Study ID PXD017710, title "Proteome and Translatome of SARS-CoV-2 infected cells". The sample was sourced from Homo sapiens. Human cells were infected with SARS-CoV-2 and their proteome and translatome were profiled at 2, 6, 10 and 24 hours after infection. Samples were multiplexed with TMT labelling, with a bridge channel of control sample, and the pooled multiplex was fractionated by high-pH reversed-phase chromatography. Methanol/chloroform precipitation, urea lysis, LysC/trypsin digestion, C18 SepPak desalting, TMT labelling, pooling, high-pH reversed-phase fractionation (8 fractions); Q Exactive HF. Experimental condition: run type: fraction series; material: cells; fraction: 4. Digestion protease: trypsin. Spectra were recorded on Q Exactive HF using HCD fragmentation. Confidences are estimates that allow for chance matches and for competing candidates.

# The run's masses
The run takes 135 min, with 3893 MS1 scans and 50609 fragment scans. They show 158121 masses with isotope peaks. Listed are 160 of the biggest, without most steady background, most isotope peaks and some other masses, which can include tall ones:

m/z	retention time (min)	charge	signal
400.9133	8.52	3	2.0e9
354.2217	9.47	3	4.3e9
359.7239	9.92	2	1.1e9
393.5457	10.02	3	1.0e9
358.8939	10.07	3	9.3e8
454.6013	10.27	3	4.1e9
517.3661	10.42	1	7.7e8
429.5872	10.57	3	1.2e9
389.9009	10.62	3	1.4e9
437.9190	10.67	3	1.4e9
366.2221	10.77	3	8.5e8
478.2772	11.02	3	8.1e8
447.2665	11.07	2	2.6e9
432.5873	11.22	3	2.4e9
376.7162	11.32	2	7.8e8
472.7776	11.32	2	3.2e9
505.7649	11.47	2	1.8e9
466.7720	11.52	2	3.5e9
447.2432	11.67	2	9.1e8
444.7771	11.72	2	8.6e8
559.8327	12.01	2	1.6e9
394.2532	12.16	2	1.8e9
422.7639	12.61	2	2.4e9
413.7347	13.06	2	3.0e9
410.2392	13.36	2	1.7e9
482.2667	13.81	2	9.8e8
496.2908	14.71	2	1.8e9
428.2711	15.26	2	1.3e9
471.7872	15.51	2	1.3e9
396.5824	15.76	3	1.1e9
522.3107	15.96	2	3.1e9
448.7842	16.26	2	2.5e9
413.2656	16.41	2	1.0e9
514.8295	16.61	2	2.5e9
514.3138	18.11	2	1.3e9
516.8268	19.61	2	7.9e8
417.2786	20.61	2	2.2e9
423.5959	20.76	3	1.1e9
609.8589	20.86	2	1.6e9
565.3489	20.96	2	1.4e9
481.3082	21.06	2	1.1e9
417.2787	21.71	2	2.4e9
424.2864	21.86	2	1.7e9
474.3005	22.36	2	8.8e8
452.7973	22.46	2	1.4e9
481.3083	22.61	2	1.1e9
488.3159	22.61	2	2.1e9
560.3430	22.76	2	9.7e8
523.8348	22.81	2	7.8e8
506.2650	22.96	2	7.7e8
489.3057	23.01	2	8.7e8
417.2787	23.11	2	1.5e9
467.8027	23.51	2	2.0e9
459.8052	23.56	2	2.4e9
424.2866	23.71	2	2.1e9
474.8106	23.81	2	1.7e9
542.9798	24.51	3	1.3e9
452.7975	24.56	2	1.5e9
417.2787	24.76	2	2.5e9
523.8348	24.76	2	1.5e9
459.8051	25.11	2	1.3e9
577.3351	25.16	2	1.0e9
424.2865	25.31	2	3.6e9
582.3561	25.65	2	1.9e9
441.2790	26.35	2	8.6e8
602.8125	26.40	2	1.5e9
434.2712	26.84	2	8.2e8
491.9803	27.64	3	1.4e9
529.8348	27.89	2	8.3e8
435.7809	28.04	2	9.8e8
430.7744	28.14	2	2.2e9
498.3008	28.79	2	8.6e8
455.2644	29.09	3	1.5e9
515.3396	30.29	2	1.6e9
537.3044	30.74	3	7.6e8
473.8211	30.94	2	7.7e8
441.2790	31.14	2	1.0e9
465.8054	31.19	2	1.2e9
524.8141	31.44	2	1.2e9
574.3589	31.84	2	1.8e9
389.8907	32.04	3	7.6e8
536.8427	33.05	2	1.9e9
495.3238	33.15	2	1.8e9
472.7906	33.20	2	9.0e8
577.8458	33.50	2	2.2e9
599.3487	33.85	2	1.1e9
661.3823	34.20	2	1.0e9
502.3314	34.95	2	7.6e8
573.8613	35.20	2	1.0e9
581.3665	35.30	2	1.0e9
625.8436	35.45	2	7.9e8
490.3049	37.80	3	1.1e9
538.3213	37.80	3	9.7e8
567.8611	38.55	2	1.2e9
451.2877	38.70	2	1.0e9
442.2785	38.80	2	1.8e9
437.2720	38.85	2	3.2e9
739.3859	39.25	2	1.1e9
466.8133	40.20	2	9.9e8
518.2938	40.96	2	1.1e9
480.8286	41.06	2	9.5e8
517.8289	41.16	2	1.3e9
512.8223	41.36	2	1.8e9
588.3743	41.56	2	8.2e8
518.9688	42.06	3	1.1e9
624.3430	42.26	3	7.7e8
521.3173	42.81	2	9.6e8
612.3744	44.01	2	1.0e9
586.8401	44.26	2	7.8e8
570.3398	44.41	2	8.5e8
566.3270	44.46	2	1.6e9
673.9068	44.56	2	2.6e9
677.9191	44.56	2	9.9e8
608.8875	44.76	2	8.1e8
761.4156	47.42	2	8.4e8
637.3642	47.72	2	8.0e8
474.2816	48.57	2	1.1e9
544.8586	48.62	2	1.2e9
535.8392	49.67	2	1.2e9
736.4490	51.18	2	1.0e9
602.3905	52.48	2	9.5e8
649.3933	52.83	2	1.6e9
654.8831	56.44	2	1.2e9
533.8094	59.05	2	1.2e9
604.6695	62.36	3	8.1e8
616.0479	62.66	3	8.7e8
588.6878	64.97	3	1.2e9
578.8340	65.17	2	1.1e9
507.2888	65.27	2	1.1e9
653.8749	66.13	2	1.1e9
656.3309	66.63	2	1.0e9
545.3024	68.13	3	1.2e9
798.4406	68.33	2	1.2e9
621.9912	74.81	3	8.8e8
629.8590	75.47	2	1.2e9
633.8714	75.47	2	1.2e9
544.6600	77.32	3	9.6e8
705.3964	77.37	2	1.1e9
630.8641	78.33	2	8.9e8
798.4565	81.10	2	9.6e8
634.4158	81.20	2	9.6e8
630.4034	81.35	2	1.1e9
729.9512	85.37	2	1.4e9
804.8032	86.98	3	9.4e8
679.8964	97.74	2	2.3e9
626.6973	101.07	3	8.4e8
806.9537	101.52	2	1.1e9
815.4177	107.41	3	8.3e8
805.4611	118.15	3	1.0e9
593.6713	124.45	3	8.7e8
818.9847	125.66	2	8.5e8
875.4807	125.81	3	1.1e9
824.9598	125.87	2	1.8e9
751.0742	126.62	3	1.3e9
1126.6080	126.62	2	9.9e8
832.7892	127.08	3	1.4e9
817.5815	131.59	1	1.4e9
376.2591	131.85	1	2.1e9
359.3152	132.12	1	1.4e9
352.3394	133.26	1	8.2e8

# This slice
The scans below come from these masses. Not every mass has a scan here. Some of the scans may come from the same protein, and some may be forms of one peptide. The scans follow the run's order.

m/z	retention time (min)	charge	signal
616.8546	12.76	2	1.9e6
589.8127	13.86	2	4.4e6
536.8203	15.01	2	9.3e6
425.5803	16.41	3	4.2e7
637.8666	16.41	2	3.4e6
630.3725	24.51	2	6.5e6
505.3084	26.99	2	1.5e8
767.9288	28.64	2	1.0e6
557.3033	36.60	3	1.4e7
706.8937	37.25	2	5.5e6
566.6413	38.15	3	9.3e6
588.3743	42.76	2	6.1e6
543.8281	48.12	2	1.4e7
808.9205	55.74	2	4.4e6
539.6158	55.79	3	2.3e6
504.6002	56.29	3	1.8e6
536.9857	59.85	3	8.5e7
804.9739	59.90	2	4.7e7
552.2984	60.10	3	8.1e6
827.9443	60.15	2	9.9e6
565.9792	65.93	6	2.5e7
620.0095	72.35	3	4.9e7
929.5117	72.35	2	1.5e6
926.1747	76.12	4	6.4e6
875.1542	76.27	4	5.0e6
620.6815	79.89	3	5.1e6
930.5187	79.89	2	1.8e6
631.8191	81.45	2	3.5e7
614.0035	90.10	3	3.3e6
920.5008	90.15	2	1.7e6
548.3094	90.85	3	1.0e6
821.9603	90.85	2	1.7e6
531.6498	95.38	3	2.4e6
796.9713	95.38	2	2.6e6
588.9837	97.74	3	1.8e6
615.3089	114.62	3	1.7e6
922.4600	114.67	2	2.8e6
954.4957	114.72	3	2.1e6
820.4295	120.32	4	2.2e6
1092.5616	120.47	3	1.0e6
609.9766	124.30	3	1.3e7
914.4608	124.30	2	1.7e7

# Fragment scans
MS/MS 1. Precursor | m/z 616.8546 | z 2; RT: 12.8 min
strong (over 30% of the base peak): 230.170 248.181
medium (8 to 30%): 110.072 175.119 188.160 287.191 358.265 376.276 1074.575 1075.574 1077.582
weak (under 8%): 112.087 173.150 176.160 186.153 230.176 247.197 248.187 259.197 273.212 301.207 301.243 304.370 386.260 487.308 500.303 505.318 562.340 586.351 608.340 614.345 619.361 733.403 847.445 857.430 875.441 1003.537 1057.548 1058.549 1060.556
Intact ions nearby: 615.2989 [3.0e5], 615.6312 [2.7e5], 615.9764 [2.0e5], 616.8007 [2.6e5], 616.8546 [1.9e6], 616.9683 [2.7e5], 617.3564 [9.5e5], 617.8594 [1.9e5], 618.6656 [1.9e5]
Rank 1: (+229.16)-GVNNGGEK(+229.16)
Certainty: 0.99
Assignments: 230.170 is whole tag; 259.197 is a1; 287.191 is b1; 358.265 is a2; 376.276 is y1; 386.260 is b2; 487.308 is y2-18; 500.303 is b3; 505.318 is y2; 562.340 is y3; 586.351 is a4; 608.340 is parent-17^2; 614.345 is b4; 619.361 is y4; 733.403 is y5; 847.445 is y6; 857.430 is b7

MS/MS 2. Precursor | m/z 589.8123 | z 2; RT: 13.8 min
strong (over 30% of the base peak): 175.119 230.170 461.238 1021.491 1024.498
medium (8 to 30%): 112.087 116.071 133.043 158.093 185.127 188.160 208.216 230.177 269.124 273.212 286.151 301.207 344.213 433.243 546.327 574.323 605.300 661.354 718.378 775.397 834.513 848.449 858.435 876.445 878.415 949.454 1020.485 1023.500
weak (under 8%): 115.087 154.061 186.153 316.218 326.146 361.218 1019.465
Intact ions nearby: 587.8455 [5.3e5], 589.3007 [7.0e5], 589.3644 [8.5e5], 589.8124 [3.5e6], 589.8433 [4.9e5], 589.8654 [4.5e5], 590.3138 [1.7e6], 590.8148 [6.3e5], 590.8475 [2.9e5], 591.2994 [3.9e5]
Rank 1: (+229.16)-AC(+57.02)LSGGTQR
Certainty: 0.99
Assignments: 112.087 is Imm-R-17; 133.043 is Imm-C(cam); 158.093 is y1-17; 175.119 is y1; 230.170 is whole tag; 273.212 is a1; 286.151 is y2-17; 301.207 is b1; 433.243 is a2; 461.238 is b2; 546.327 is a3; 574.323 is b3; 605.300 is y6; 661.354 is b4; 718.378 is b5; 775.397 is b6; 848.449 is a7; 858.435 is b7-18; 876.445 is b7; 878.415 is y8

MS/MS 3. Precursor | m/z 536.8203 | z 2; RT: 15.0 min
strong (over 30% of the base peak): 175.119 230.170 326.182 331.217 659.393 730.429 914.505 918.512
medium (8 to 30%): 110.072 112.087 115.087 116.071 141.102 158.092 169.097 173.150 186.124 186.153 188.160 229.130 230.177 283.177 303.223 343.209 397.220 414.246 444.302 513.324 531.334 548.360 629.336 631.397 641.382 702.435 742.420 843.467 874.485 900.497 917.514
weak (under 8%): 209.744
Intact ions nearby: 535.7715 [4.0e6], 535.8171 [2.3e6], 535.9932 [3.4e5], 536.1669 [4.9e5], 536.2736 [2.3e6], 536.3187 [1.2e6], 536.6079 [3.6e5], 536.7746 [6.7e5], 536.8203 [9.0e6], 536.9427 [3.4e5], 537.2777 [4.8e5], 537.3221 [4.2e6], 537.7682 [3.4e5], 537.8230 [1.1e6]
Rank 1: (+229.16)-TISQAPAR
Certainty: 0.99
Assignments: 112.087 is Imm-R-17; 141.102 is int. AP-28; 158.092 is y1-17; 169.097 is int. AP; 175.119 is y1; 229.130 is y2-17; 230.170 is whole tag; 303.223 is a1; 326.182 is y3-17; 331.217 is b1; 343.209 is y3; 397.220 is y4-17; 414.246 is y4; 444.302 is b2; 513.324 is b3-18; 531.334 is b3; 629.336 is y6; 631.397 is a4; 641.382 is b4-18; 659.393 is b4; 702.435 is a5; 730.429 is b5; 742.420 is y7

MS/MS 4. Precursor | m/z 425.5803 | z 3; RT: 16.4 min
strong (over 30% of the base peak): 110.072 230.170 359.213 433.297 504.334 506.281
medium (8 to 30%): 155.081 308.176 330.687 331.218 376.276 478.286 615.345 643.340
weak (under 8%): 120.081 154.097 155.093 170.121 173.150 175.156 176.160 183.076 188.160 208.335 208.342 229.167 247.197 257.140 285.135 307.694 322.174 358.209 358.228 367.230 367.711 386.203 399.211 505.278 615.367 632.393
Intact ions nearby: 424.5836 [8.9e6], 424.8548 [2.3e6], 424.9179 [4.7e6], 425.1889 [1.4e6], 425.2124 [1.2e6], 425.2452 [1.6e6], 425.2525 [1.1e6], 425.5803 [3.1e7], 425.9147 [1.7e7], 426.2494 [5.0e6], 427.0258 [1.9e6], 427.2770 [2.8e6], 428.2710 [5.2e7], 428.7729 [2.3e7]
Rank 1: (+229.16)-EFHQAGK(+229.16)
Certainty: 0.99
Assignments: 110.072 is Imm-H; 120.081 is Imm-F; 230.170 is whole tag; 257.140 is int. FH-28; 285.135 is int. FH; 322.174 is b3^2; 331.218 is a1; 359.213 is b1; 376.276 is y1; 386.203 is b4^2; 433.297 is y2; 478.286 is a2; 504.334 is y3; 506.281 is b2; 615.345 is a3; 615.367 is y4-17; 632.393 is y4; 643.340 is b3

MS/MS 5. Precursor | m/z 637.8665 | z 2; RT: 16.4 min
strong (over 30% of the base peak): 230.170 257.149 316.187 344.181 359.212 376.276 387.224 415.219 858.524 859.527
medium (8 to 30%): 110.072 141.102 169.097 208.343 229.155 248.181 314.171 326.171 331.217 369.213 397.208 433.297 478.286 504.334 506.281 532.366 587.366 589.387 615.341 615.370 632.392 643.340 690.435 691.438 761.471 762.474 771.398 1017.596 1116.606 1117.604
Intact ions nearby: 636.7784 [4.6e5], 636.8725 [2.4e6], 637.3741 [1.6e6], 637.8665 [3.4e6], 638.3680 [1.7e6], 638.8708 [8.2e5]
Same neutral mass as scan 4, in a different charge state and at about the same time. The peaks in common include that scan's b1, b2, b3, y1, y2, y3 and y4.
Rank 1: (+229.16)-EFHQAGK(+229.16)
Certainty: 0.99
Assignments: 110.072 is Imm-H; 230.170 is whole tag; 331.217 is a1; 359.212 is b1; 376.276 is y1; 433.297 is y2; 478.286 is a2; 504.334 is y3; 506.281 is b2; 615.341 is a3; 615.370 is y4-17; 632.392 is y4; 643.340 is b3; 771.398 is b4

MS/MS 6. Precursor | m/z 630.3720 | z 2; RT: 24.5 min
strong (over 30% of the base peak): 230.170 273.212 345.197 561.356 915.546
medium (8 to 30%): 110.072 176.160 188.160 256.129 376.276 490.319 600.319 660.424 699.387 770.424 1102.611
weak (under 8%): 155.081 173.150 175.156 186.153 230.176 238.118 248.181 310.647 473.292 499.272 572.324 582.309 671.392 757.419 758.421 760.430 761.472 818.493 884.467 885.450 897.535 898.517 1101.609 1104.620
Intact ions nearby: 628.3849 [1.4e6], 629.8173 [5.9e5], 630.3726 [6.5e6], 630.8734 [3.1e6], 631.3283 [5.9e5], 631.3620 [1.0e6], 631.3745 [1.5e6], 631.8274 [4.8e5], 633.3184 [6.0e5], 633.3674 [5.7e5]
Rank 1: (+229.16)-DPGTVANK(+229.16)
Certainty: 0.99
Assignments: 155.081 is int. PG; 230.170 is whole tag; 238.118 is int. PGT-18; 256.129 is int. PGT; 345.197 is b1; 376.276 is y1; 473.292 is y2-17; 490.319 is y2; 499.272 is b3; 561.356 is y3; 572.324 is a4; 582.309 is b4-18; 600.319 is b4; 660.424 is y4; 671.392 is a5; 699.387 is b5; 761.472 is y5; 770.424 is b6; 818.493 is y6; 884.467 is b7; 897.535 is y7-18; 898.517 is y7-17; 915.546 is y7

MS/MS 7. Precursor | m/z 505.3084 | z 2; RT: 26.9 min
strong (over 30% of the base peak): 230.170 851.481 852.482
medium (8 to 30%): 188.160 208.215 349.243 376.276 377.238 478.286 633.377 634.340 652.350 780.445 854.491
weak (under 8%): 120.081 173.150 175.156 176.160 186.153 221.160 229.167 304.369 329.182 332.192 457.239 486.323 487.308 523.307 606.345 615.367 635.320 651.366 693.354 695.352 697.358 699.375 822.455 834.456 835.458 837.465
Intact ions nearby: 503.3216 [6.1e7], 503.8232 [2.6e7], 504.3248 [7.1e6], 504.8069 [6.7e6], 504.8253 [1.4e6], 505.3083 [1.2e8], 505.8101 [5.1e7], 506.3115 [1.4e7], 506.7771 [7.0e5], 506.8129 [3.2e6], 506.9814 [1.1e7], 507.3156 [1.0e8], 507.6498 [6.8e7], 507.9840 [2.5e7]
Rank 1: no reliable match

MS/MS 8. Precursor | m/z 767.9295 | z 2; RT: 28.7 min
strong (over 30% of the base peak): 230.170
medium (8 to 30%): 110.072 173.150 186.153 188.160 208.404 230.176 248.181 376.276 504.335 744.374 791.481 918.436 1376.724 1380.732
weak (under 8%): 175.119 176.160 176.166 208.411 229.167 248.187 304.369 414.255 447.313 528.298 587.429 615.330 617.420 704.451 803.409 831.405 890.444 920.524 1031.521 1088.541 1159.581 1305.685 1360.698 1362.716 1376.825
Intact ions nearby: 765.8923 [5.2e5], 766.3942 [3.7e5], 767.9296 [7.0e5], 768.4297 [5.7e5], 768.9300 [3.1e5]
Rank 1: (+229.16)-PSNSESSLGAK(+229.16)
Certainty: 0.99
Assignments: 230.170 is whole tag; 376.276 is y1; 414.255 is b2; 447.313 is y2; 504.335 is y3; 528.298 is b3; 615.330 is b4; 617.420 is y4; 704.451 is y5; 744.374 is b5; 791.481 is y6; 803.409 is a6; 831.405 is b6; 890.444 is a7; 918.436 is b7; 920.524 is y7; 1031.521 is b8; 1088.541 is b9; 1159.581 is b10

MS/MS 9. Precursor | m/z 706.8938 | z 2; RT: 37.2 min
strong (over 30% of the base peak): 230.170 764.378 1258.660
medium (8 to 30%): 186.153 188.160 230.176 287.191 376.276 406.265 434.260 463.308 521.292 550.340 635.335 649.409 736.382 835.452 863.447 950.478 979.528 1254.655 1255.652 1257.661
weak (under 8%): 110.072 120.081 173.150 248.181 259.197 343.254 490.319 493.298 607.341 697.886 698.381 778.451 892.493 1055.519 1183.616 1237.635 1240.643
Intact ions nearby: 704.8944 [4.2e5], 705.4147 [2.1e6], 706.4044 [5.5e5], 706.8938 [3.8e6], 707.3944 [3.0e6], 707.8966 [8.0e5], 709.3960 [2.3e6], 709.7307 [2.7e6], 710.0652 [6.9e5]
Rank 1: (+229.16)-GFSNEVSSK(+229.16)
Certainty: 0.99
Assignments: 120.081 is Imm-F; 230.170 is whole tag; 259.197 is a1; 287.191 is b1; 376.276 is y1; 406.265 is a2; 434.260 is b2; 463.308 is y2; 493.298 is a3; 521.292 is b3; 550.340 is y3; 607.341 is a4; 635.335 is b4; 649.409 is y4; 697.886 is parent-18^2; 698.381 is parent-17^2; 736.382 is a5; 764.378 is b5; 778.451 is y5; 835.452 is a6; 863.447 is b6; 892.493 is y6; 950.478 is b7; 979.528 is y7

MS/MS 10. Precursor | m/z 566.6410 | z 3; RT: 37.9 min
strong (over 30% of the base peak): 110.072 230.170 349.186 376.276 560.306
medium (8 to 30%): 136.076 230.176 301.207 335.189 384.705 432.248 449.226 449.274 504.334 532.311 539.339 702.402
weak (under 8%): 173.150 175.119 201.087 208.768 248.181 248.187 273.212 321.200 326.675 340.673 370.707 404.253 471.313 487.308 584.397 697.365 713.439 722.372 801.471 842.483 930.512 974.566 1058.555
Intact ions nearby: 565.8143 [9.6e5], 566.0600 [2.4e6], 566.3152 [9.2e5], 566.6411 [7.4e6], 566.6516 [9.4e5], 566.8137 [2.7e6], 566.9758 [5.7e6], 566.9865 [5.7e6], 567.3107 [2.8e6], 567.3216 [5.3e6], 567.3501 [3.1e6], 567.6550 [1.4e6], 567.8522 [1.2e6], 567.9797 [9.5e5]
Rank 1: (+229.16)-AMQHAEVYYK(+229.16)
Certainty: 0.99
Assignments: 110.072 is Imm-H; 136.076 is Imm-Y; 201.087 is int. AE; 230.170 is whole tag; 273.212 is a1; 301.207 is b1; 340.673 is b4-17^2; 349.186 is b4^2; 376.276 is y1; 384.705 is b5^2; 404.253 is a2; 432.248 is b2; 449.226 is b6^2; 532.311 is a3; 539.339 is y2; 560.306 is b3; 697.365 is b4; 702.402 is y3; 801.471 is y4; 930.512 is y5

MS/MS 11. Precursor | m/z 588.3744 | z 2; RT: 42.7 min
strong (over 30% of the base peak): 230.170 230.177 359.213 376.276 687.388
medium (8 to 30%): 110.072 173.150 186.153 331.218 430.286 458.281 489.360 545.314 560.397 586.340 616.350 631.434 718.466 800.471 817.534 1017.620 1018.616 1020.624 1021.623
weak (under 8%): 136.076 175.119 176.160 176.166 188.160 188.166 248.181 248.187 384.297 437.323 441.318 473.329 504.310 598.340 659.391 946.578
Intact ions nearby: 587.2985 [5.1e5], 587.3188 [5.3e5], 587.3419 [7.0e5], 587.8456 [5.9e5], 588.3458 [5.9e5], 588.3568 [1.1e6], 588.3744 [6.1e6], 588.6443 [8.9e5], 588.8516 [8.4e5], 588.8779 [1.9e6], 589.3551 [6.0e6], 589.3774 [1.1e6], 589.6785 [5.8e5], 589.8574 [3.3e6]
Rank 1: (+229.16)-EVSAALK(+229.16)
Certainty: 0.99
Assignments: 230.170 is whole tag; 331.218 is a1; 359.213 is b1; 376.276 is y1; 430.286 is a2; 458.281 is b2; 489.360 is y2; 545.314 is b3; 560.397 is y3; 598.340 is b4-18; 616.350 is b4; 631.434 is y4; 659.391 is a5; 687.388 is b5; 718.466 is y5; 800.471 is b6; 817.534 is y6

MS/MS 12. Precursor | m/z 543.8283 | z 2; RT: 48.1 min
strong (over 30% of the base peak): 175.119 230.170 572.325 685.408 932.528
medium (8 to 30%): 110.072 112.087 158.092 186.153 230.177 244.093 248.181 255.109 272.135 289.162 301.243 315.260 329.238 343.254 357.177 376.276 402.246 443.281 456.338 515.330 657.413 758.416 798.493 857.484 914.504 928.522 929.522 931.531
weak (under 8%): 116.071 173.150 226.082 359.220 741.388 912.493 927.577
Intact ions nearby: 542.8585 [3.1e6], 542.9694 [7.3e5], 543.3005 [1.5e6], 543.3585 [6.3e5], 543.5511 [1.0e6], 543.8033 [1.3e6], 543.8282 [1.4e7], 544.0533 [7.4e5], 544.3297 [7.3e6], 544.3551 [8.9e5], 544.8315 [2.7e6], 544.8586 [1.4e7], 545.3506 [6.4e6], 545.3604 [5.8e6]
Rank 1: (+229.16)-VNEILNR
Certainty: 0.99
Assignments: 112.087 is Imm-R-17; 158.092 is y1-17; 175.119 is y1; 226.082 is int. NE-18; 230.170 is whole tag; 244.093 is int. NE; 272.135 is y2-17; 289.162 is y2; 301.243 is a1; 329.238 is b1; 357.177 is int. NEI; 402.246 is y3; 443.281 is b2; 515.330 is y4; 572.325 is b3; 657.413 is a4; 685.408 is b4; 741.388 is y6-17; 758.416 is y6; 798.493 is b5

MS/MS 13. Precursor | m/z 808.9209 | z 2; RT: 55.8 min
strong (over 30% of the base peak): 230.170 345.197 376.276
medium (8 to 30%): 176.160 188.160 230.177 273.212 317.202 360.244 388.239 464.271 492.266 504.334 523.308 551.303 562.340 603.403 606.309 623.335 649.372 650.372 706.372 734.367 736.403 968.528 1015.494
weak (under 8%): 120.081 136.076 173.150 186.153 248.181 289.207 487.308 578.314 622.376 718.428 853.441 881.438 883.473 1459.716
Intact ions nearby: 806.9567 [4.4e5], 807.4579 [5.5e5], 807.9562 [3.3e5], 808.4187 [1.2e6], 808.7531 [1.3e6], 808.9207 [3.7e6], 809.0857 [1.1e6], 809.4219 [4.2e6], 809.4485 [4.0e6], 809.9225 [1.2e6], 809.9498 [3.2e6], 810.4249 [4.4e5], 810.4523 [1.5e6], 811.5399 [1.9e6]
Rank 1: (+229.16)-DFNQFSSGEK(+229.16)
Certainty: 0.99
Assignments: 120.081 is Imm-F; 230.170 is whole tag; 317.202 is a1; 345.197 is b1; 376.276 is y1; 464.271 is a2; 487.308 is y2-18; 492.266 is b2; 562.340 is y3; 578.314 is a3; 606.309 is b3; 649.372 is y4; 706.372 is a4; 734.367 is b4; 736.403 is y5; 853.441 is a5; 881.438 is b5; 883.473 is y6
Probable second peptide in the scan: (+229.16)-SAYVSYDVQK(+229.16) (2+, m/z 809.45): 388.239 is b2; 504.334 is y2; 551.303 is b3; 603.403 is y3; 650.372 is b4; 718.428 is y4; 968.528 is y6; 1015.494 is b7

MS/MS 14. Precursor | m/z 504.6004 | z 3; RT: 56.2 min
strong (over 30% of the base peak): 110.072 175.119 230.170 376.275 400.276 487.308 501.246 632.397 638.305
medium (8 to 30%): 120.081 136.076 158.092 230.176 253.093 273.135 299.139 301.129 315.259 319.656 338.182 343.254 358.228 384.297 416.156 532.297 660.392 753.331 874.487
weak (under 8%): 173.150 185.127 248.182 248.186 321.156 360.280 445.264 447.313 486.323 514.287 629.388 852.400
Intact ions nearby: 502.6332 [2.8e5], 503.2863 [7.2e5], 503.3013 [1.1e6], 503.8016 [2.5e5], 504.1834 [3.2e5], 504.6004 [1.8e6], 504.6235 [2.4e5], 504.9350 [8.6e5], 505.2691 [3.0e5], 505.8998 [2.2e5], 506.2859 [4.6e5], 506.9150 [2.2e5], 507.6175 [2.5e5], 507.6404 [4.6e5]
Rank 1: (+229.16)-LGPYVDHYYR
Certainty: 0.99
Assignments: 110.072 is Imm-H; 136.076 is Imm-Y; 158.092 is y1-17; 175.119 is y1; 230.170 is whole tag; 253.093 is int. DH; 273.135 is int. HY-28; 301.129 is int. HY; 315.259 is a1; 319.656 is y4^2; 321.156 is y2-17; 338.182 is y2; 343.254 is b1; 400.276 is b2; 416.156 is int. DHY; 501.246 is y3; 632.397 is a4; 638.305 is y4; 660.392 is b4; 753.331 is y5; 852.400 is y6; 874.487 is b6

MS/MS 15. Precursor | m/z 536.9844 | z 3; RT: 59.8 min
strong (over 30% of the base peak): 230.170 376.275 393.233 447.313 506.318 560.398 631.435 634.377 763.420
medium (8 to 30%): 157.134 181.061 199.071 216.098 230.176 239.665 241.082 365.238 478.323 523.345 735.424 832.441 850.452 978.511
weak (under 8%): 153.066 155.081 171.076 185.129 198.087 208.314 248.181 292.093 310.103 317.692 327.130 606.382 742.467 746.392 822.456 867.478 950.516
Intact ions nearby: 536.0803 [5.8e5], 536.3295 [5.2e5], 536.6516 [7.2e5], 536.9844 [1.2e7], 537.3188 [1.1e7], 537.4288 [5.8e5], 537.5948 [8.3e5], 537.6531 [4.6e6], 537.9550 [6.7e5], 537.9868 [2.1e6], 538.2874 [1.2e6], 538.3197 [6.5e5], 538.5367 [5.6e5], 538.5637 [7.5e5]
Rank 1: (+229.16)-YIQESQALAK(+229.16)
Certainty: 0.99
Assignments: 157.134 is int. AL-28; 185.129 is int. AL; 198.087 is int. SQ-18; 216.098 is int. SQ; 230.170 is whole tag; 365.238 is a1; 376.275 is y1; 393.233 is b1; 447.313 is y2; 478.323 is a2; 506.318 is b2; 560.398 is y3; 606.382 is a3; 631.435 is y4; 634.377 is b3; 735.424 is a4; 742.467 is y5-17; 746.392 is b4-17; 763.420 is b4; 822.456 is a5; 832.441 is b5-18; 850.452 is b5; 950.516 is a6; 978.511 is b6

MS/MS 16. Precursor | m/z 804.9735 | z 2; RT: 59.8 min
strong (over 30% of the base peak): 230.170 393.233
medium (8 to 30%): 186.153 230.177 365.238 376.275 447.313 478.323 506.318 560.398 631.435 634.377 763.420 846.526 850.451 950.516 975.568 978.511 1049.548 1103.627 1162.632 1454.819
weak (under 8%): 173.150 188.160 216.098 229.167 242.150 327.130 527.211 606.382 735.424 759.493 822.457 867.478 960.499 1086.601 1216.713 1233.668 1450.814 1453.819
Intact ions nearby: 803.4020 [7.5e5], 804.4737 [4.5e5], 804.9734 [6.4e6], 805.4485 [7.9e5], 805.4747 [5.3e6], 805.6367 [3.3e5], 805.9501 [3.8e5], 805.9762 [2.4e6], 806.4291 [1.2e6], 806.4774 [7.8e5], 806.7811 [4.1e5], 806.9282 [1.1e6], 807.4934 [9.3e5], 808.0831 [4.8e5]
The same neutral mass as scan 15, in a different charge state and at about the same time. The peaks in common include that scan's b3, b4, b5, b6, y1, y2, y3 and y4.
Rank 1: (+229.16)-YIQESQALAK(+229.16)
Certainty: 0.99
Assignments: 216.098 is int. SQ; 230.170 is whole tag; 242.150 is int. IQ; 365.238 is a1; 376.275 is y1; 393.233 is b1; 447.313 is y2; 478.323 is a2; 506.318 is b2; 560.398 is y3; 606.382 is a3; 631.435 is y4; 634.377 is b3; 735.424 is a4; 759.493 is y5; 763.420 is b4; 822.457 is a5; 846.526 is y6; 850.451 is b5; 950.516 is a6; 960.499 is b6-18; 975.568 is y7; 978.511 is b6; 1049.548 is b7; 1086.601 is y8-17; 1103.627 is y8; 1162.632 is b8; 1216.713 is y9; 1233.668 is b9

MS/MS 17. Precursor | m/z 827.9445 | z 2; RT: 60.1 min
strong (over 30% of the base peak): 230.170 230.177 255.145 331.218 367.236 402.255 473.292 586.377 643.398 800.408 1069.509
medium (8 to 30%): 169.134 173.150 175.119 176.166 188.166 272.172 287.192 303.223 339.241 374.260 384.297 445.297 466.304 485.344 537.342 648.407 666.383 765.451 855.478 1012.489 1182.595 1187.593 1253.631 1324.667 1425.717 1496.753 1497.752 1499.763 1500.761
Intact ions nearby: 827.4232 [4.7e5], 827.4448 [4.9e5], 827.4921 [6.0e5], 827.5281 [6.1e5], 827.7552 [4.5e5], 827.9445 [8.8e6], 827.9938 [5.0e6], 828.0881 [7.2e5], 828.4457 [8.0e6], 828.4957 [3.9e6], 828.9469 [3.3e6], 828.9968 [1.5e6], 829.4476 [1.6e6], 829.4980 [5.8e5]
Rank 1: (+229.16)-TAALGPDSMGGPVPR
Certainty: 0.99
Assignments: 175.119 is y1; 230.170 is whole tag; 255.145 is y2-17; 272.172 is y2; 303.223 is a1; 331.218 is b1; 374.260 is a2; 402.255 is b2; 445.297 is a3; 473.292 is b3; 586.377 is b4; 643.398 is b5; 800.408 is y8; 855.478 is b7; 1012.489 is y10; 1069.509 is y11; 1182.595 is y12; 1187.593 is b11; 1253.631 is y13; 1324.667 is y14

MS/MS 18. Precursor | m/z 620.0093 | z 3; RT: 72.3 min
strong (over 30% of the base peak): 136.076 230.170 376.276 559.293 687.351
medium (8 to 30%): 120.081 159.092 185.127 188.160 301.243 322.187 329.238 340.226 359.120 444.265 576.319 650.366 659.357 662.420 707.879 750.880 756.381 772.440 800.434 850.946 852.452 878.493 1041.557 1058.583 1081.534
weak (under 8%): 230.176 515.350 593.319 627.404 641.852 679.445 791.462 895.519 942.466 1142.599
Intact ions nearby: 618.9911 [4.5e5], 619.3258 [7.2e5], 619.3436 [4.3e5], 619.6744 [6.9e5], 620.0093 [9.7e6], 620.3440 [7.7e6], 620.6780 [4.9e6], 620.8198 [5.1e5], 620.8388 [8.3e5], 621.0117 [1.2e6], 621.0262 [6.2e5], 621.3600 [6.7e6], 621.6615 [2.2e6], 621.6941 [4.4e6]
Rank 1: (+229.16)-VDDQIYSEFRK(+229.16)
Certainty: 0.99
Assignments: 120.081 is Imm-F; 136.076 is Imm-Y; 230.170 is whole tag; 301.243 is a1; 329.238 is b1; 340.226 is y3^2; 359.120 is int. DDQ; 376.276 is y1; 444.265 is b2; 515.350 is y2-17; 559.293 is b3; 641.852 is y8-17^2; 650.366 is y8^2; 659.357 is a4; 662.420 is y3-17; 679.445 is y3; 687.351 is b4; 707.879 is y9^2; 756.381 is y10-18^2; 772.440 is a5; 791.462 is y4-17; 800.434 is b5; 878.493 is y5-17; 895.519 is y5; 1041.557 is y6-17; 1058.583 is y6

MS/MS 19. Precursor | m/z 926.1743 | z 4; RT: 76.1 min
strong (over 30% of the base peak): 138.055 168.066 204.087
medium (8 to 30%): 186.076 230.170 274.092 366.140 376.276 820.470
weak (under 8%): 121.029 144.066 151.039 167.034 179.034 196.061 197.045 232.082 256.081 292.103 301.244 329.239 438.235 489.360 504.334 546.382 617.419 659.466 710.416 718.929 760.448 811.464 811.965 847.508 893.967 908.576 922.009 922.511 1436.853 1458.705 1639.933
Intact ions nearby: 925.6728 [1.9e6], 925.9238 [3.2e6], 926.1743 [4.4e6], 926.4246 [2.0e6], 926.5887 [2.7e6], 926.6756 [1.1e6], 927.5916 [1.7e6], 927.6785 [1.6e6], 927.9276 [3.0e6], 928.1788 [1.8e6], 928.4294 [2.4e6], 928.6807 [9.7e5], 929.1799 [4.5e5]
Rank 1: (+229.16)-VNFTEIQK(+229.16) plus an N-glycan near 2264 Da; its composition is open, taking the precursor as the M+1 isotope peak
Certainty: 0.90
Assignments: 138.055 is HexNAc fragment; 144.066 is HexNAc fragment; 168.066 is HexNAc-2H2O; 186.076 is HexNAc-H2O; 204.087 is HexNAc; 230.170 is whole tag; 301.244 is a1; 329.239 is b1; 366.140 is HexHexNAc; 376.276 is y1; 504.334 is y2; 617.419 is y3; 718.929 is Y0^2; 820.470 is Y1^2; 847.508 is y5; 922.009 is Y2^2; 922.511 is Y2^2+i; 1436.853 is Y0; 1639.933 is Y1

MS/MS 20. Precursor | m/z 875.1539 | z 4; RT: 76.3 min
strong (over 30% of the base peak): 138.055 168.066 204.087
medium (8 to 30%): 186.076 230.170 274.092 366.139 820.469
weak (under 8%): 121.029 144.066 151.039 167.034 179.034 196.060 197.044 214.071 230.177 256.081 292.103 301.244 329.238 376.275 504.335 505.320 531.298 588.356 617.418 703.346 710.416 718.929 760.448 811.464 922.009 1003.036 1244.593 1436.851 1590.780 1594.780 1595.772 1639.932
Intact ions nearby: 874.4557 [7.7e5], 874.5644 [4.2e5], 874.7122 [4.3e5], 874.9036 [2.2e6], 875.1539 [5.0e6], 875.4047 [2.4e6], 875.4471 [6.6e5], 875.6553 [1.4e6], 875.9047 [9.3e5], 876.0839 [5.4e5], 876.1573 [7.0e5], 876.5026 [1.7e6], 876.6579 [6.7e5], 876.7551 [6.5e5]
Rank 1: (+229.16)-VNFTEIQK(+229.16), glycosylated (about 2061 Da of glycan, composition uncertain)
Certainty: 0.90
Assignments: 138.055 is HexNAc fragment; 144.066 is HexNAc fragment; 168.066 is HexNAc-2H2O; 186.076 is HexNAc-H2O; 204.087 is HexNAc; 230.170 is whole tag; 301.244 is a1; 329.238 is b1; 366.139 is HexHexNAc; 376.275 is y1; 504.335 is y2; 617.418 is y3; 718.929 is Y0^2; 820.469 is Y1^2; 922.009 is Y2^2; 1003.036 is Y3^2; 1436.851 is Y0; 1639.932 is Y1

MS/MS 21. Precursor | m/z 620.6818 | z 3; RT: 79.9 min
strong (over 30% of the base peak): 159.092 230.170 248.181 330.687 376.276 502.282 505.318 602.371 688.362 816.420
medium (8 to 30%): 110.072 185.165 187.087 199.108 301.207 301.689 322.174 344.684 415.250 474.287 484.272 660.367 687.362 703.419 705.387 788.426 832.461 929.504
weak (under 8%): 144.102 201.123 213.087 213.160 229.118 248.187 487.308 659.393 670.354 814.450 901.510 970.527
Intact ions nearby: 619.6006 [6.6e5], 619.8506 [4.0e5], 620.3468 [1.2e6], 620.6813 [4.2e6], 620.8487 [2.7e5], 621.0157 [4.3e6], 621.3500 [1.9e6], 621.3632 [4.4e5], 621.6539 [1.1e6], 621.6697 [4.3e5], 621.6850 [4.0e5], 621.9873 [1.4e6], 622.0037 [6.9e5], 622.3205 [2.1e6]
Rank 1: (+229.16)-ANSWQLVETPEK(+229.16)
Certainty: 0.99
Assignments: 159.092 is Imm-W; 185.165 is int. LV-28; 199.108 is int. TP; 201.123 is int. VE-28; 213.160 is int. LV; 229.118 is int. VE; 230.170 is whole tag; 301.207 is b1; 301.689 is y3^2; 376.276 is y1; 415.250 is b2; 474.287 is a3; 484.272 is b3-18; 487.308 is y2-18; 502.282 is b3; 505.318 is y2; 602.371 is y3; 660.367 is a4; 670.354 is b4-18; 688.362 is b4; 703.419 is y4; 788.426 is a5; 814.450 is y5-18; 816.420 is b5; 832.461 is y5; 901.510 is a6; 929.504 is b6

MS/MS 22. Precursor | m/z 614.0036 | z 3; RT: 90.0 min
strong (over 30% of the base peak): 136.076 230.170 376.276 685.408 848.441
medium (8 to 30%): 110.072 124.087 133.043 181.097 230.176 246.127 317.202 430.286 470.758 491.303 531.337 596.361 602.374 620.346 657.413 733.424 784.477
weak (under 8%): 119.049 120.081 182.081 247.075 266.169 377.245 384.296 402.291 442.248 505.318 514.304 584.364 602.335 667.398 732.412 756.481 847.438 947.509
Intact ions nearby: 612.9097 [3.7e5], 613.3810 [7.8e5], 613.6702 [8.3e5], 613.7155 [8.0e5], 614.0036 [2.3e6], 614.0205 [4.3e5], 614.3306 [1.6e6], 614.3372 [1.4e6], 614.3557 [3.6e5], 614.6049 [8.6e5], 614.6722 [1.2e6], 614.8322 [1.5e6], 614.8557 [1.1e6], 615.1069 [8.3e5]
Rank 1: (+229.16)-SLPSAVYC(+57.02)IEDK(+229.16)
Certainty: 0.99
Assignments: 133.043 is Imm-C(cam); 136.076 is Imm-Y; 230.170 is whole tag; 317.202 is b1; 376.276 is y1; 402.291 is a2; 430.286 is b2; 491.303 is y2; 596.361 is b4-18; 602.335 is y3-18; 620.346 is y3; 657.413 is a5; 667.398 is b5-18; 685.408 is b5; 733.424 is y4; 756.481 is a6; 784.477 is b6

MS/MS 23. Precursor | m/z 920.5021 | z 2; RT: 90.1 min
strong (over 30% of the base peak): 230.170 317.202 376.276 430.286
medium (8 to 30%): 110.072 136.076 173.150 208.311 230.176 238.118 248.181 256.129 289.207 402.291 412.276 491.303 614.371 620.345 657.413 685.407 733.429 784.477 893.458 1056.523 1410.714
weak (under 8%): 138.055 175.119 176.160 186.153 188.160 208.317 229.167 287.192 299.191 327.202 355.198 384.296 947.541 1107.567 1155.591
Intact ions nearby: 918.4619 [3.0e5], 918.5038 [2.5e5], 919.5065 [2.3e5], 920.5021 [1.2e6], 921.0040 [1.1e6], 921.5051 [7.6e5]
Same neutral mass as scan 22, in a different charge state and at about the same time. Recurring here: that scan's b1, b2, b5, b6, y1, y2, y3 and y4.
Rank 1: (+229.16)-SLPSAVYC(+57.02)IEDK(+229.16)
Certainty: 0.99
Assignments: 136.076 is Imm-Y; 230.170 is whole tag; 238.118 is int. PSA-18; 256.129 is int. PSA; 289.207 is a1; 317.202 is b1; 355.198 is int. PSAV; 376.276 is y1; 402.291 is a2; 412.276 is b2-18; 430.286 is b2; 491.303 is y2; 614.371 is b4; 620.345 is y3; 657.413 is a5; 685.407 is b5; 733.429 is y4; 784.477 is b6; 893.458 is y5; 947.541 is b7; 1056.523 is y6; 1107.567 is b8; 1155.591 is y7; 1410.714 is y10

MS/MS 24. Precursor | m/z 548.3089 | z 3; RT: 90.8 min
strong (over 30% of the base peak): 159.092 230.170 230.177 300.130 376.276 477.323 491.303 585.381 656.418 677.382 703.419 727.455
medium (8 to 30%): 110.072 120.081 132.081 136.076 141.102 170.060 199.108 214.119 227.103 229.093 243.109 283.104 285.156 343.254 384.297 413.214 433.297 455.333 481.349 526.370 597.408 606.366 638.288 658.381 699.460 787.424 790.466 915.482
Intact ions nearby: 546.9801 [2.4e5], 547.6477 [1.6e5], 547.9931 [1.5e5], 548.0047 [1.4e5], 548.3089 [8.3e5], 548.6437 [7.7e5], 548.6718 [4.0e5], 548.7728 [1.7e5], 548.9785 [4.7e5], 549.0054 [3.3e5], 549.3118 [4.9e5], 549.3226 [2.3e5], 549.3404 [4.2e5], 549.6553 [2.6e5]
Rank 1: NNALNQVVLWDK(+229.16)
Certainty: 0.99
Assignments: 159.092 is Imm-W; 229.093 is b2; 230.170 is whole tag; 283.104 is b3-17; 300.130 is b3; 376.276 is y1; 413.214 is b4; 491.303 is y2; 638.288 is b6-17; 677.382 is y3; 790.466 is y4

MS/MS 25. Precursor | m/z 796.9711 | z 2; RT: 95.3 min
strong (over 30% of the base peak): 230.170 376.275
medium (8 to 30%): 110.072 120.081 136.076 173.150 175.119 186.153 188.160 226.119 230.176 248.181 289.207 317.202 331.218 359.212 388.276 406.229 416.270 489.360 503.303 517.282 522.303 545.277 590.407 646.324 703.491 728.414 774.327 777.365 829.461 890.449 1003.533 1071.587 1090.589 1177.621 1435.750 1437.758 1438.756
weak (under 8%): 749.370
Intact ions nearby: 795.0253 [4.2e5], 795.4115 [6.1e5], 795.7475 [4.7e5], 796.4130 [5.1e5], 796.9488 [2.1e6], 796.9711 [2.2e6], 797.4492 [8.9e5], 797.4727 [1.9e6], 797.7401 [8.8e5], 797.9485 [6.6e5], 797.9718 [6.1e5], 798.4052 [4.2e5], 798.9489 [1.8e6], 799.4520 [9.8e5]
Rank 1: (+229.16)-EGETMILTLK(+229.16)
Certainty: 0.99
Assignments: 230.170 is whole tag; 331.218 is a1; 359.212 is b1; 376.275 is y1; 489.360 is y2; 517.282 is a3; 545.277 is b3; 590.407 is y3; 646.324 is b4; 703.491 is y4; 749.370 is a5; 777.365 is b5; 890.449 is b6; 1003.533 is b7
Probable second peptide in the scan: (+229.16)-SVSPQTLEAYIR (2+, m/z 796.95): 175.119 is y1; 416.270 is b2; 503.303 is b3; 522.303 is y4; 728.414 is b5; 829.461 is b6; 1071.587 is b8; 1090.589 is y9; 1177.621 is y10

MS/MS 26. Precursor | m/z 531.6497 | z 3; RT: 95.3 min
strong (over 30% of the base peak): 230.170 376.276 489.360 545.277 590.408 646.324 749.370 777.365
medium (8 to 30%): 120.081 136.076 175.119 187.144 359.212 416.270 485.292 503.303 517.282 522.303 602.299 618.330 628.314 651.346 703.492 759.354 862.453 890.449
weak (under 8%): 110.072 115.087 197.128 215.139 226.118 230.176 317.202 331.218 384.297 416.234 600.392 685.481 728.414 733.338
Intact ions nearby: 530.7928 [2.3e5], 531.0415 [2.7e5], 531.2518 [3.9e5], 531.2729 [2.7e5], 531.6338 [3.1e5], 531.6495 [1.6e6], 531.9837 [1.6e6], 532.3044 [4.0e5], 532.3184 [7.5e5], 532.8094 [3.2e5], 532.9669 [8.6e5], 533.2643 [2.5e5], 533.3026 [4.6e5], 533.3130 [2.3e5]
The same neutral mass as scan 25, at another charge and at about the same time. Recurring here: that scan's b3, b4, b5, b6, y1, y2, y3 and y4.
Rank 1: (+229.16)-EGETMILTLK(+229.16)
Certainty: 0.99
Assignments: 187.144 is int. LT-28; 197.128 is int. LT-18; 215.139 is int. LT; 230.170 is whole tag; 331.218 is a1; 359.212 is b1; 376.276 is y1; 416.234 is b2; 489.360 is y2; 517.282 is a3; 545.277 is b3; 590.408 is y3; 618.330 is a4; 628.314 is b4-18; 646.324 is b4; 685.481 is y4-18; 703.492 is y4; 749.370 is a5; 759.354 is b5-18; 777.365 is b5; 862.453 is a6; 890.449 is b6

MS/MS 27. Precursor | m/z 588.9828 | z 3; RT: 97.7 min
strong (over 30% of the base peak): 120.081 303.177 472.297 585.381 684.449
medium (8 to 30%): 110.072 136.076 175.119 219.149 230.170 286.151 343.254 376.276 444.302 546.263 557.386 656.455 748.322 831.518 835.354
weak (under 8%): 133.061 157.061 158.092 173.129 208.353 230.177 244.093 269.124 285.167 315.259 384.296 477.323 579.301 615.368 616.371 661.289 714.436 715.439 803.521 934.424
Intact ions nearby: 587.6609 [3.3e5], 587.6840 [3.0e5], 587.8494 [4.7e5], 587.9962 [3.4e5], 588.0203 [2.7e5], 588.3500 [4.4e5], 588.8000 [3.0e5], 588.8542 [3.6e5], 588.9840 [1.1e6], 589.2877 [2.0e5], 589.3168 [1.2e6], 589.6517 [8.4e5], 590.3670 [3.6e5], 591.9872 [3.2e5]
Rank 1: (+229.16)-LEIVFVSSDQDQR
Certainty: 0.99
Assignments: 120.081 is Imm-F; 158.092 is y1-17; 175.119 is y1; 230.170 is whole tag; 244.093 is int. DQ; 285.167 is y2-18; 286.151 is y2-17; 303.177 is y2; 315.259 is a1; 343.254 is b1; 444.302 is a2; 472.297 is b2; 546.263 is y4; 557.386 is a3; 585.381 is b3; 656.455 is a4; 661.289 is y5; 684.449 is b4; 748.322 is y6; 803.521 is a5; 831.518 is b5; 835.354 is y7; 934.424 is y8

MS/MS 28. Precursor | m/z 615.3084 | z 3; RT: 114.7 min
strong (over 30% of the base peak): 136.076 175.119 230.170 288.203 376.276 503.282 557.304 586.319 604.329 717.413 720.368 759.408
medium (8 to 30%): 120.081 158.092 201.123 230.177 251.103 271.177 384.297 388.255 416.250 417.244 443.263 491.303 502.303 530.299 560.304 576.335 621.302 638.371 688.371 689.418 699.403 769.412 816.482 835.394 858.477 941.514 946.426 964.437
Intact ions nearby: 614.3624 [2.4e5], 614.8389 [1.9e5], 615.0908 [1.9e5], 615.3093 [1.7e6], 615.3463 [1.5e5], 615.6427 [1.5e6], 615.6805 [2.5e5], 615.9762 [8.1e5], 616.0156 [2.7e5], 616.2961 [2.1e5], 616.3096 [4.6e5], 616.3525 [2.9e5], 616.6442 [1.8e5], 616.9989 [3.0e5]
Rank 1: (+229.16)-WSTLVEDYGM(+15.99)ELR
Certainty: 0.99
Assignments: 136.076 is Imm-Y; 158.092 is y1-17; 175.119 is y1; 230.170 is whole tag; 271.177 is y2-17; 288.203 is y2; 388.255 is a1; 416.250 is b1; 417.244 is y3; 503.282 is b2; 557.304 is y5-64; 576.335 is a3; 586.319 is b3-18; 604.329 is b3; 621.302 is y5; 689.418 is a4; 699.403 is b4-18; 717.413 is b4; 720.368 is y6-64; 816.482 is b5; 835.394 is y7-64; 964.437 is y8-64

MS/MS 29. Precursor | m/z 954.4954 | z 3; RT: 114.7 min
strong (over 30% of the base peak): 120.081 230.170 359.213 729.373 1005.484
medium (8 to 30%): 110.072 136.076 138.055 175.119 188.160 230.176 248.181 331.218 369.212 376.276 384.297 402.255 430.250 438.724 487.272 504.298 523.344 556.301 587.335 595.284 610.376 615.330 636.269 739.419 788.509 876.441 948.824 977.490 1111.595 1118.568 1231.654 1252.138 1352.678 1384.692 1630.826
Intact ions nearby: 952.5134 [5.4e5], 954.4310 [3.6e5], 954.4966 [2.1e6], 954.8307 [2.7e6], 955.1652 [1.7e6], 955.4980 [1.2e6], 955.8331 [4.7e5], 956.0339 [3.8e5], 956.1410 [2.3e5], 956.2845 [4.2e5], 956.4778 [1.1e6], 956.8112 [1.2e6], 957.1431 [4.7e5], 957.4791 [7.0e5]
Rank 1: (+229.16)-EAGQNFEIIFVSADRSEESFK(+229.16)
Certainty: 0.99
Assignments: 120.081 is Imm-F; 230.170 is whole tag; 331.218 is a1; 359.213 is b1; 376.276 is y1; 402.255 is a2; 430.250 is b2; 487.272 is b3; 523.344 is y2; 556.301 is y7^2; 587.335 is a4; 610.376 is y3; 615.330 is b4; 729.373 is b5; 739.419 is y4; 876.441 is b6; 948.824 is parent-17^3; 977.490 is a7; 1005.484 is b7; 1111.595 is y7; 1118.568 is b8; 1231.654 is b9; 1252.138 is y20^2; 1384.692 is y10; 1630.826 is y12

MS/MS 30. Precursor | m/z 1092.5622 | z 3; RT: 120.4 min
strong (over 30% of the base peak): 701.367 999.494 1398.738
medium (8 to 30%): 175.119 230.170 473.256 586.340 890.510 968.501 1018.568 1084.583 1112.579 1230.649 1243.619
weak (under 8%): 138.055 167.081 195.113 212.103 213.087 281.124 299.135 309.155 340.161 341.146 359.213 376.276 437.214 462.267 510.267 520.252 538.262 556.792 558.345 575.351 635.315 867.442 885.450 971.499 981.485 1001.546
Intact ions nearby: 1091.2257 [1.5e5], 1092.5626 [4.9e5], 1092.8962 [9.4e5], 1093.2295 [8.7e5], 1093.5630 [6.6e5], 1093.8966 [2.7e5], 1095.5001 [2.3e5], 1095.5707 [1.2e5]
Rank 1: (+229.16)-ENLDPSNLMPPPNQTPAPDQPFALSTVR
Certainty: 0.99
Assignments: 175.119 is y1; 195.113 is int. PP; 212.103 is int. PN; 213.087 is int. DP; 230.170 is whole tag; 281.124 is int. PSN-18; 299.135 is int. PSN; 309.155 is int. PPN; 340.161 is int. PNQ; 341.146 is int. PDQ; 359.213 is b1; 437.214 is int. PPNQ; 462.267 is y4; 473.256 is b2; 538.262 is int. PPNQT; 558.345 is a3; 575.351 is y5; 586.340 is b3; 635.315 is int. PPPNQT; 701.367 is b4; 867.442 is b6-18; 885.450 is b6; 890.510 is y8; 968.501 is y18^2; 971.499 is a7; 981.485 is b7-18; 999.494 is b7; 1001.546 is y9-17; 1018.568 is y9; 1084.583 is a8; 1112.579 is b8; 1230.649 is y11; 1243.619 is b9; 1398.738 is y13

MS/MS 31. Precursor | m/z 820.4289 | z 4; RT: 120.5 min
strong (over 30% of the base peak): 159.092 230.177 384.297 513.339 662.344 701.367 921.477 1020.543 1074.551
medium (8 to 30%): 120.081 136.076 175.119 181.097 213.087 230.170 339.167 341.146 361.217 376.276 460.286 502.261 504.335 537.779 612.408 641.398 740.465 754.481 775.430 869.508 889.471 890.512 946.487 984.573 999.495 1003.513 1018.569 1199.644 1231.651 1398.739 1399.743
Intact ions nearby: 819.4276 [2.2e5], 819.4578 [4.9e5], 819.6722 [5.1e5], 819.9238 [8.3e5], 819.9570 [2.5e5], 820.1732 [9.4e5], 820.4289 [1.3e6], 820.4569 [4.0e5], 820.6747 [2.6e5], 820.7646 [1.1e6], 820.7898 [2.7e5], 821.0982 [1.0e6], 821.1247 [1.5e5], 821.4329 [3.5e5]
Rank 1: (+229.16)-ENLDPSNLMPPPNQTPAPDQPFALSTVR selected as M+3
Certainty: 0.55
Alternative assignments: something unlisted - 0.45
Assignments: 120.081 is Imm-F; 175.119 is y1; 230.170 is whole tag; 341.146 is int. PDQ; 701.367 is b4; 890.512 is y8; 999.495 is b7; 1018.569 is y9; 1398.739 is y13; 1399.743 is y13+i

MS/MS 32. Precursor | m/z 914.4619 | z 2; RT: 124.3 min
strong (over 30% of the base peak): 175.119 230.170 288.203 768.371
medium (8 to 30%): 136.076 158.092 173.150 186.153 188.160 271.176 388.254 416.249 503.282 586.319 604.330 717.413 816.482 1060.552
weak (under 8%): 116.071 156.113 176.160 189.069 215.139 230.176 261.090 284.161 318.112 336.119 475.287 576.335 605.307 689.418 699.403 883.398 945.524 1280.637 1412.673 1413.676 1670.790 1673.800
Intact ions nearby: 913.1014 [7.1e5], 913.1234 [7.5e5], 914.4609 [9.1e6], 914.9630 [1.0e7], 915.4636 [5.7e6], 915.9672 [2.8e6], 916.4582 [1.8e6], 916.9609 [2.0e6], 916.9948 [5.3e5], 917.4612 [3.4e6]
Relative to scan 28, this peptide measures about 15.99 Da lighter. Recurring here: that scan's b1, b2, b3, b4, b5, y1 and y2. Moved by the same mass: scan 28's y5 to 605.307.
Rank 1: (+229.16)-WSTLVEDYGMELR
Certainty: 0.99
Assignments: 136.076 is Imm-Y; 158.092 is y1-17; 175.119 is y1; 189.069 is int. GM; 215.139 is int. TL; 230.170 is whole tag; 261.090 is int. ME; 271.176 is y2-17; 288.203 is y2; 318.112 is int. GME; 336.119 is int. DYG; 388.254 is a1; 416.249 is b1; 475.287 is a2; 503.282 is b2; 576.335 is a3; 586.319 is b3-18; 604.330 is b3; 605.307 is y5; 689.418 is a4; 699.403 is b4-18; 717.413 is b4; 768.371 is y6; 816.482 is b5; 883.398 is y7; 945.524 is b6; 1060.552 is b7; 1280.637 is b9; 1412.673 is y12; 1413.676 is y12+i

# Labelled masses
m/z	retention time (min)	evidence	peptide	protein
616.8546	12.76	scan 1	(+229.16)-GVNNGGEK(+229.16)	PBDC1
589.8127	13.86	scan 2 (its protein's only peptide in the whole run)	(+229.16)-AC(+57.02)LSGGTQR	RFT1 (rests on one peptide)
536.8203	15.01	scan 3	(+229.16)-TISQAPAR	ELAC2
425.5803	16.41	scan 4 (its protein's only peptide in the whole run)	(+229.16)-EFHQAGK(+229.16)	GATD3 (rests on one peptide)
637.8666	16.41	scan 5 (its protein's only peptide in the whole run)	(+229.16)-EFHQAGK(+229.16)	GATD3 (rests on one peptide)
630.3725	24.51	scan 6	(+229.16)-DPGTVANK(+229.16)	STAM
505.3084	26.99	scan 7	unassigned	-
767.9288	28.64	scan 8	(+229.16)-PSNSESSLGAK(+229.16)	NSRP1
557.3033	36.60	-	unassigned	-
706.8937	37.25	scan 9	(+229.16)-GFSNEVSSK(+229.16)	NSRP1
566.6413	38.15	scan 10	(+229.16)-AMQHAEVYYK(+229.16)	PBDC1
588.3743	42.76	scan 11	(+229.16)-EVSAALK(+229.16)	QRSL1
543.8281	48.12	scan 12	(+229.16)-VNEILNR	CCDC25
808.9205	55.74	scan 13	(+229.16)-DFNQFSSGEK(+229.16)	AFP
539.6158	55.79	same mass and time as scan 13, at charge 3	(+229.16)-DFNQFSSGEK(+229.16)	AFP
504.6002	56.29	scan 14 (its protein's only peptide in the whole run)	(+229.16)-LGPYVDHYYR	ANAPC1 (rests on one peptide)
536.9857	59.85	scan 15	(+229.16)-YIQESQALAK(+229.16)	AFP
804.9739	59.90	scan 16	(+229.16)-YIQESQALAK(+229.16)	AFP
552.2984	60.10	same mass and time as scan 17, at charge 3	(+229.16)-TAALGPDSMGGPVPR	YIF1A
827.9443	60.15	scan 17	(+229.16)-TAALGPDSMGGPVPR	YIF1A
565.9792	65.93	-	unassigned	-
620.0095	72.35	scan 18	(+229.16)-VDDQIYSEFRK(+229.16)	PBDC1
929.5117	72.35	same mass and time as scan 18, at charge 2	(+229.16)-VDDQIYSEFRK(+229.16)	PBDC1
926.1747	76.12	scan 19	(+229.16)-VNFTEIQK(+229.16), glycosylated (about 2264 Da of glycan, composition uncertain), taking the precursor as the M+1 isotope peak	AFP
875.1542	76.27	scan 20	(+229.16)-VNFTEIQK(+229.16) with an N-glycan of about 2061 Da, composition not settled	AFP
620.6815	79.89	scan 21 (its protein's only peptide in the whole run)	(+229.16)-ANSWQLVETPEK(+229.16)	DLGAP4 (rests on one peptide)
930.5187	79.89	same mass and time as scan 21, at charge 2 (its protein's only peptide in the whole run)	(+229.16)-ANSWQLVETPEK(+229.16)	DLGAP4 (rests on one peptide)
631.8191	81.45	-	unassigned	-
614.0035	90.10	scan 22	(+229.16)-SLPSAVYC(+57.02)IEDK(+229.16)	SART1
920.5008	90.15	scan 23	(+229.16)-SLPSAVYC(+57.02)IEDK(+229.16)	SART1
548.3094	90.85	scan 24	NNALNQVVLWDK(+229.16)	SPCS3
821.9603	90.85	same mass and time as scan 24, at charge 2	NNALNQVVLWDK(+229.16)	SPCS3
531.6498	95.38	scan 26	(+229.16)-EGETMILTLK(+229.16)	SART1
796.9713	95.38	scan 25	(+229.16)-EGETMILTLK(+229.16)	SART1
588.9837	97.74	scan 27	(+229.16)-LEIVFVSSDQDQR	NXN
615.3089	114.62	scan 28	(+229.16)-WSTLVEDYGM(+15.99)ELR	PSMD12
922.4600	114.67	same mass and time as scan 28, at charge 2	(+229.16)-WSTLVEDYGM(+15.99)ELR	PSMD12
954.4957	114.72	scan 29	(+229.16)-EAGQNFEIIFVSADRSEESFK(+229.16)	NXN
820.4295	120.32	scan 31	(+229.16)-ENLDPSNLMPPPNQTPAPDQPFALSTVR selected as M+3 (uncertain)	HCCS, if the peptide is right
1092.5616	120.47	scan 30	(+229.16)-ENLDPSNLMPPPNQTPAPDQPFALSTVR	HCCS
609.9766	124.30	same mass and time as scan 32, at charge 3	(+229.16)-WSTLVEDYGMELR	PSMD12
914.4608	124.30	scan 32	(+229.16)-WSTLVEDYGMELR	PSMD12

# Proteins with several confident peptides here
- Scans 1, 10 and 18: 3 peptides of Protein PBDC1 (PBDC1, Q9BVG4). These scans cover residues 43-52, 67-77 and 170-177 of its 233 residues.
- Scans 8 and 9: 2 peptides of Nuclear speckle splicing regulatory protein 1 (NSRP1, Q9H0G5). These scans cover residues 216-224 and 489-499 of its 558 residues.
- Scans 13, 15, 16, 19 and 20: 3 peptides of Alpha-fetoprotein (AFP, P02771). These scans cover residues 250-257, 338-347 and 404-413 of its 609 residues.
- Scans 22, 23, 25 and 26: 2 peptides of U4/U6.U5 tri-snRNP-associated protein 1 (SART1, O43290). These scans cover residues 268-277 and 667-678 of its 800 residues.
- Scans 27 and 29: 2 peptides of Nucleoredoxin (NXN, Q6DKJ4). These scans cover residues 86-98 and 224-244 of its 435 residues.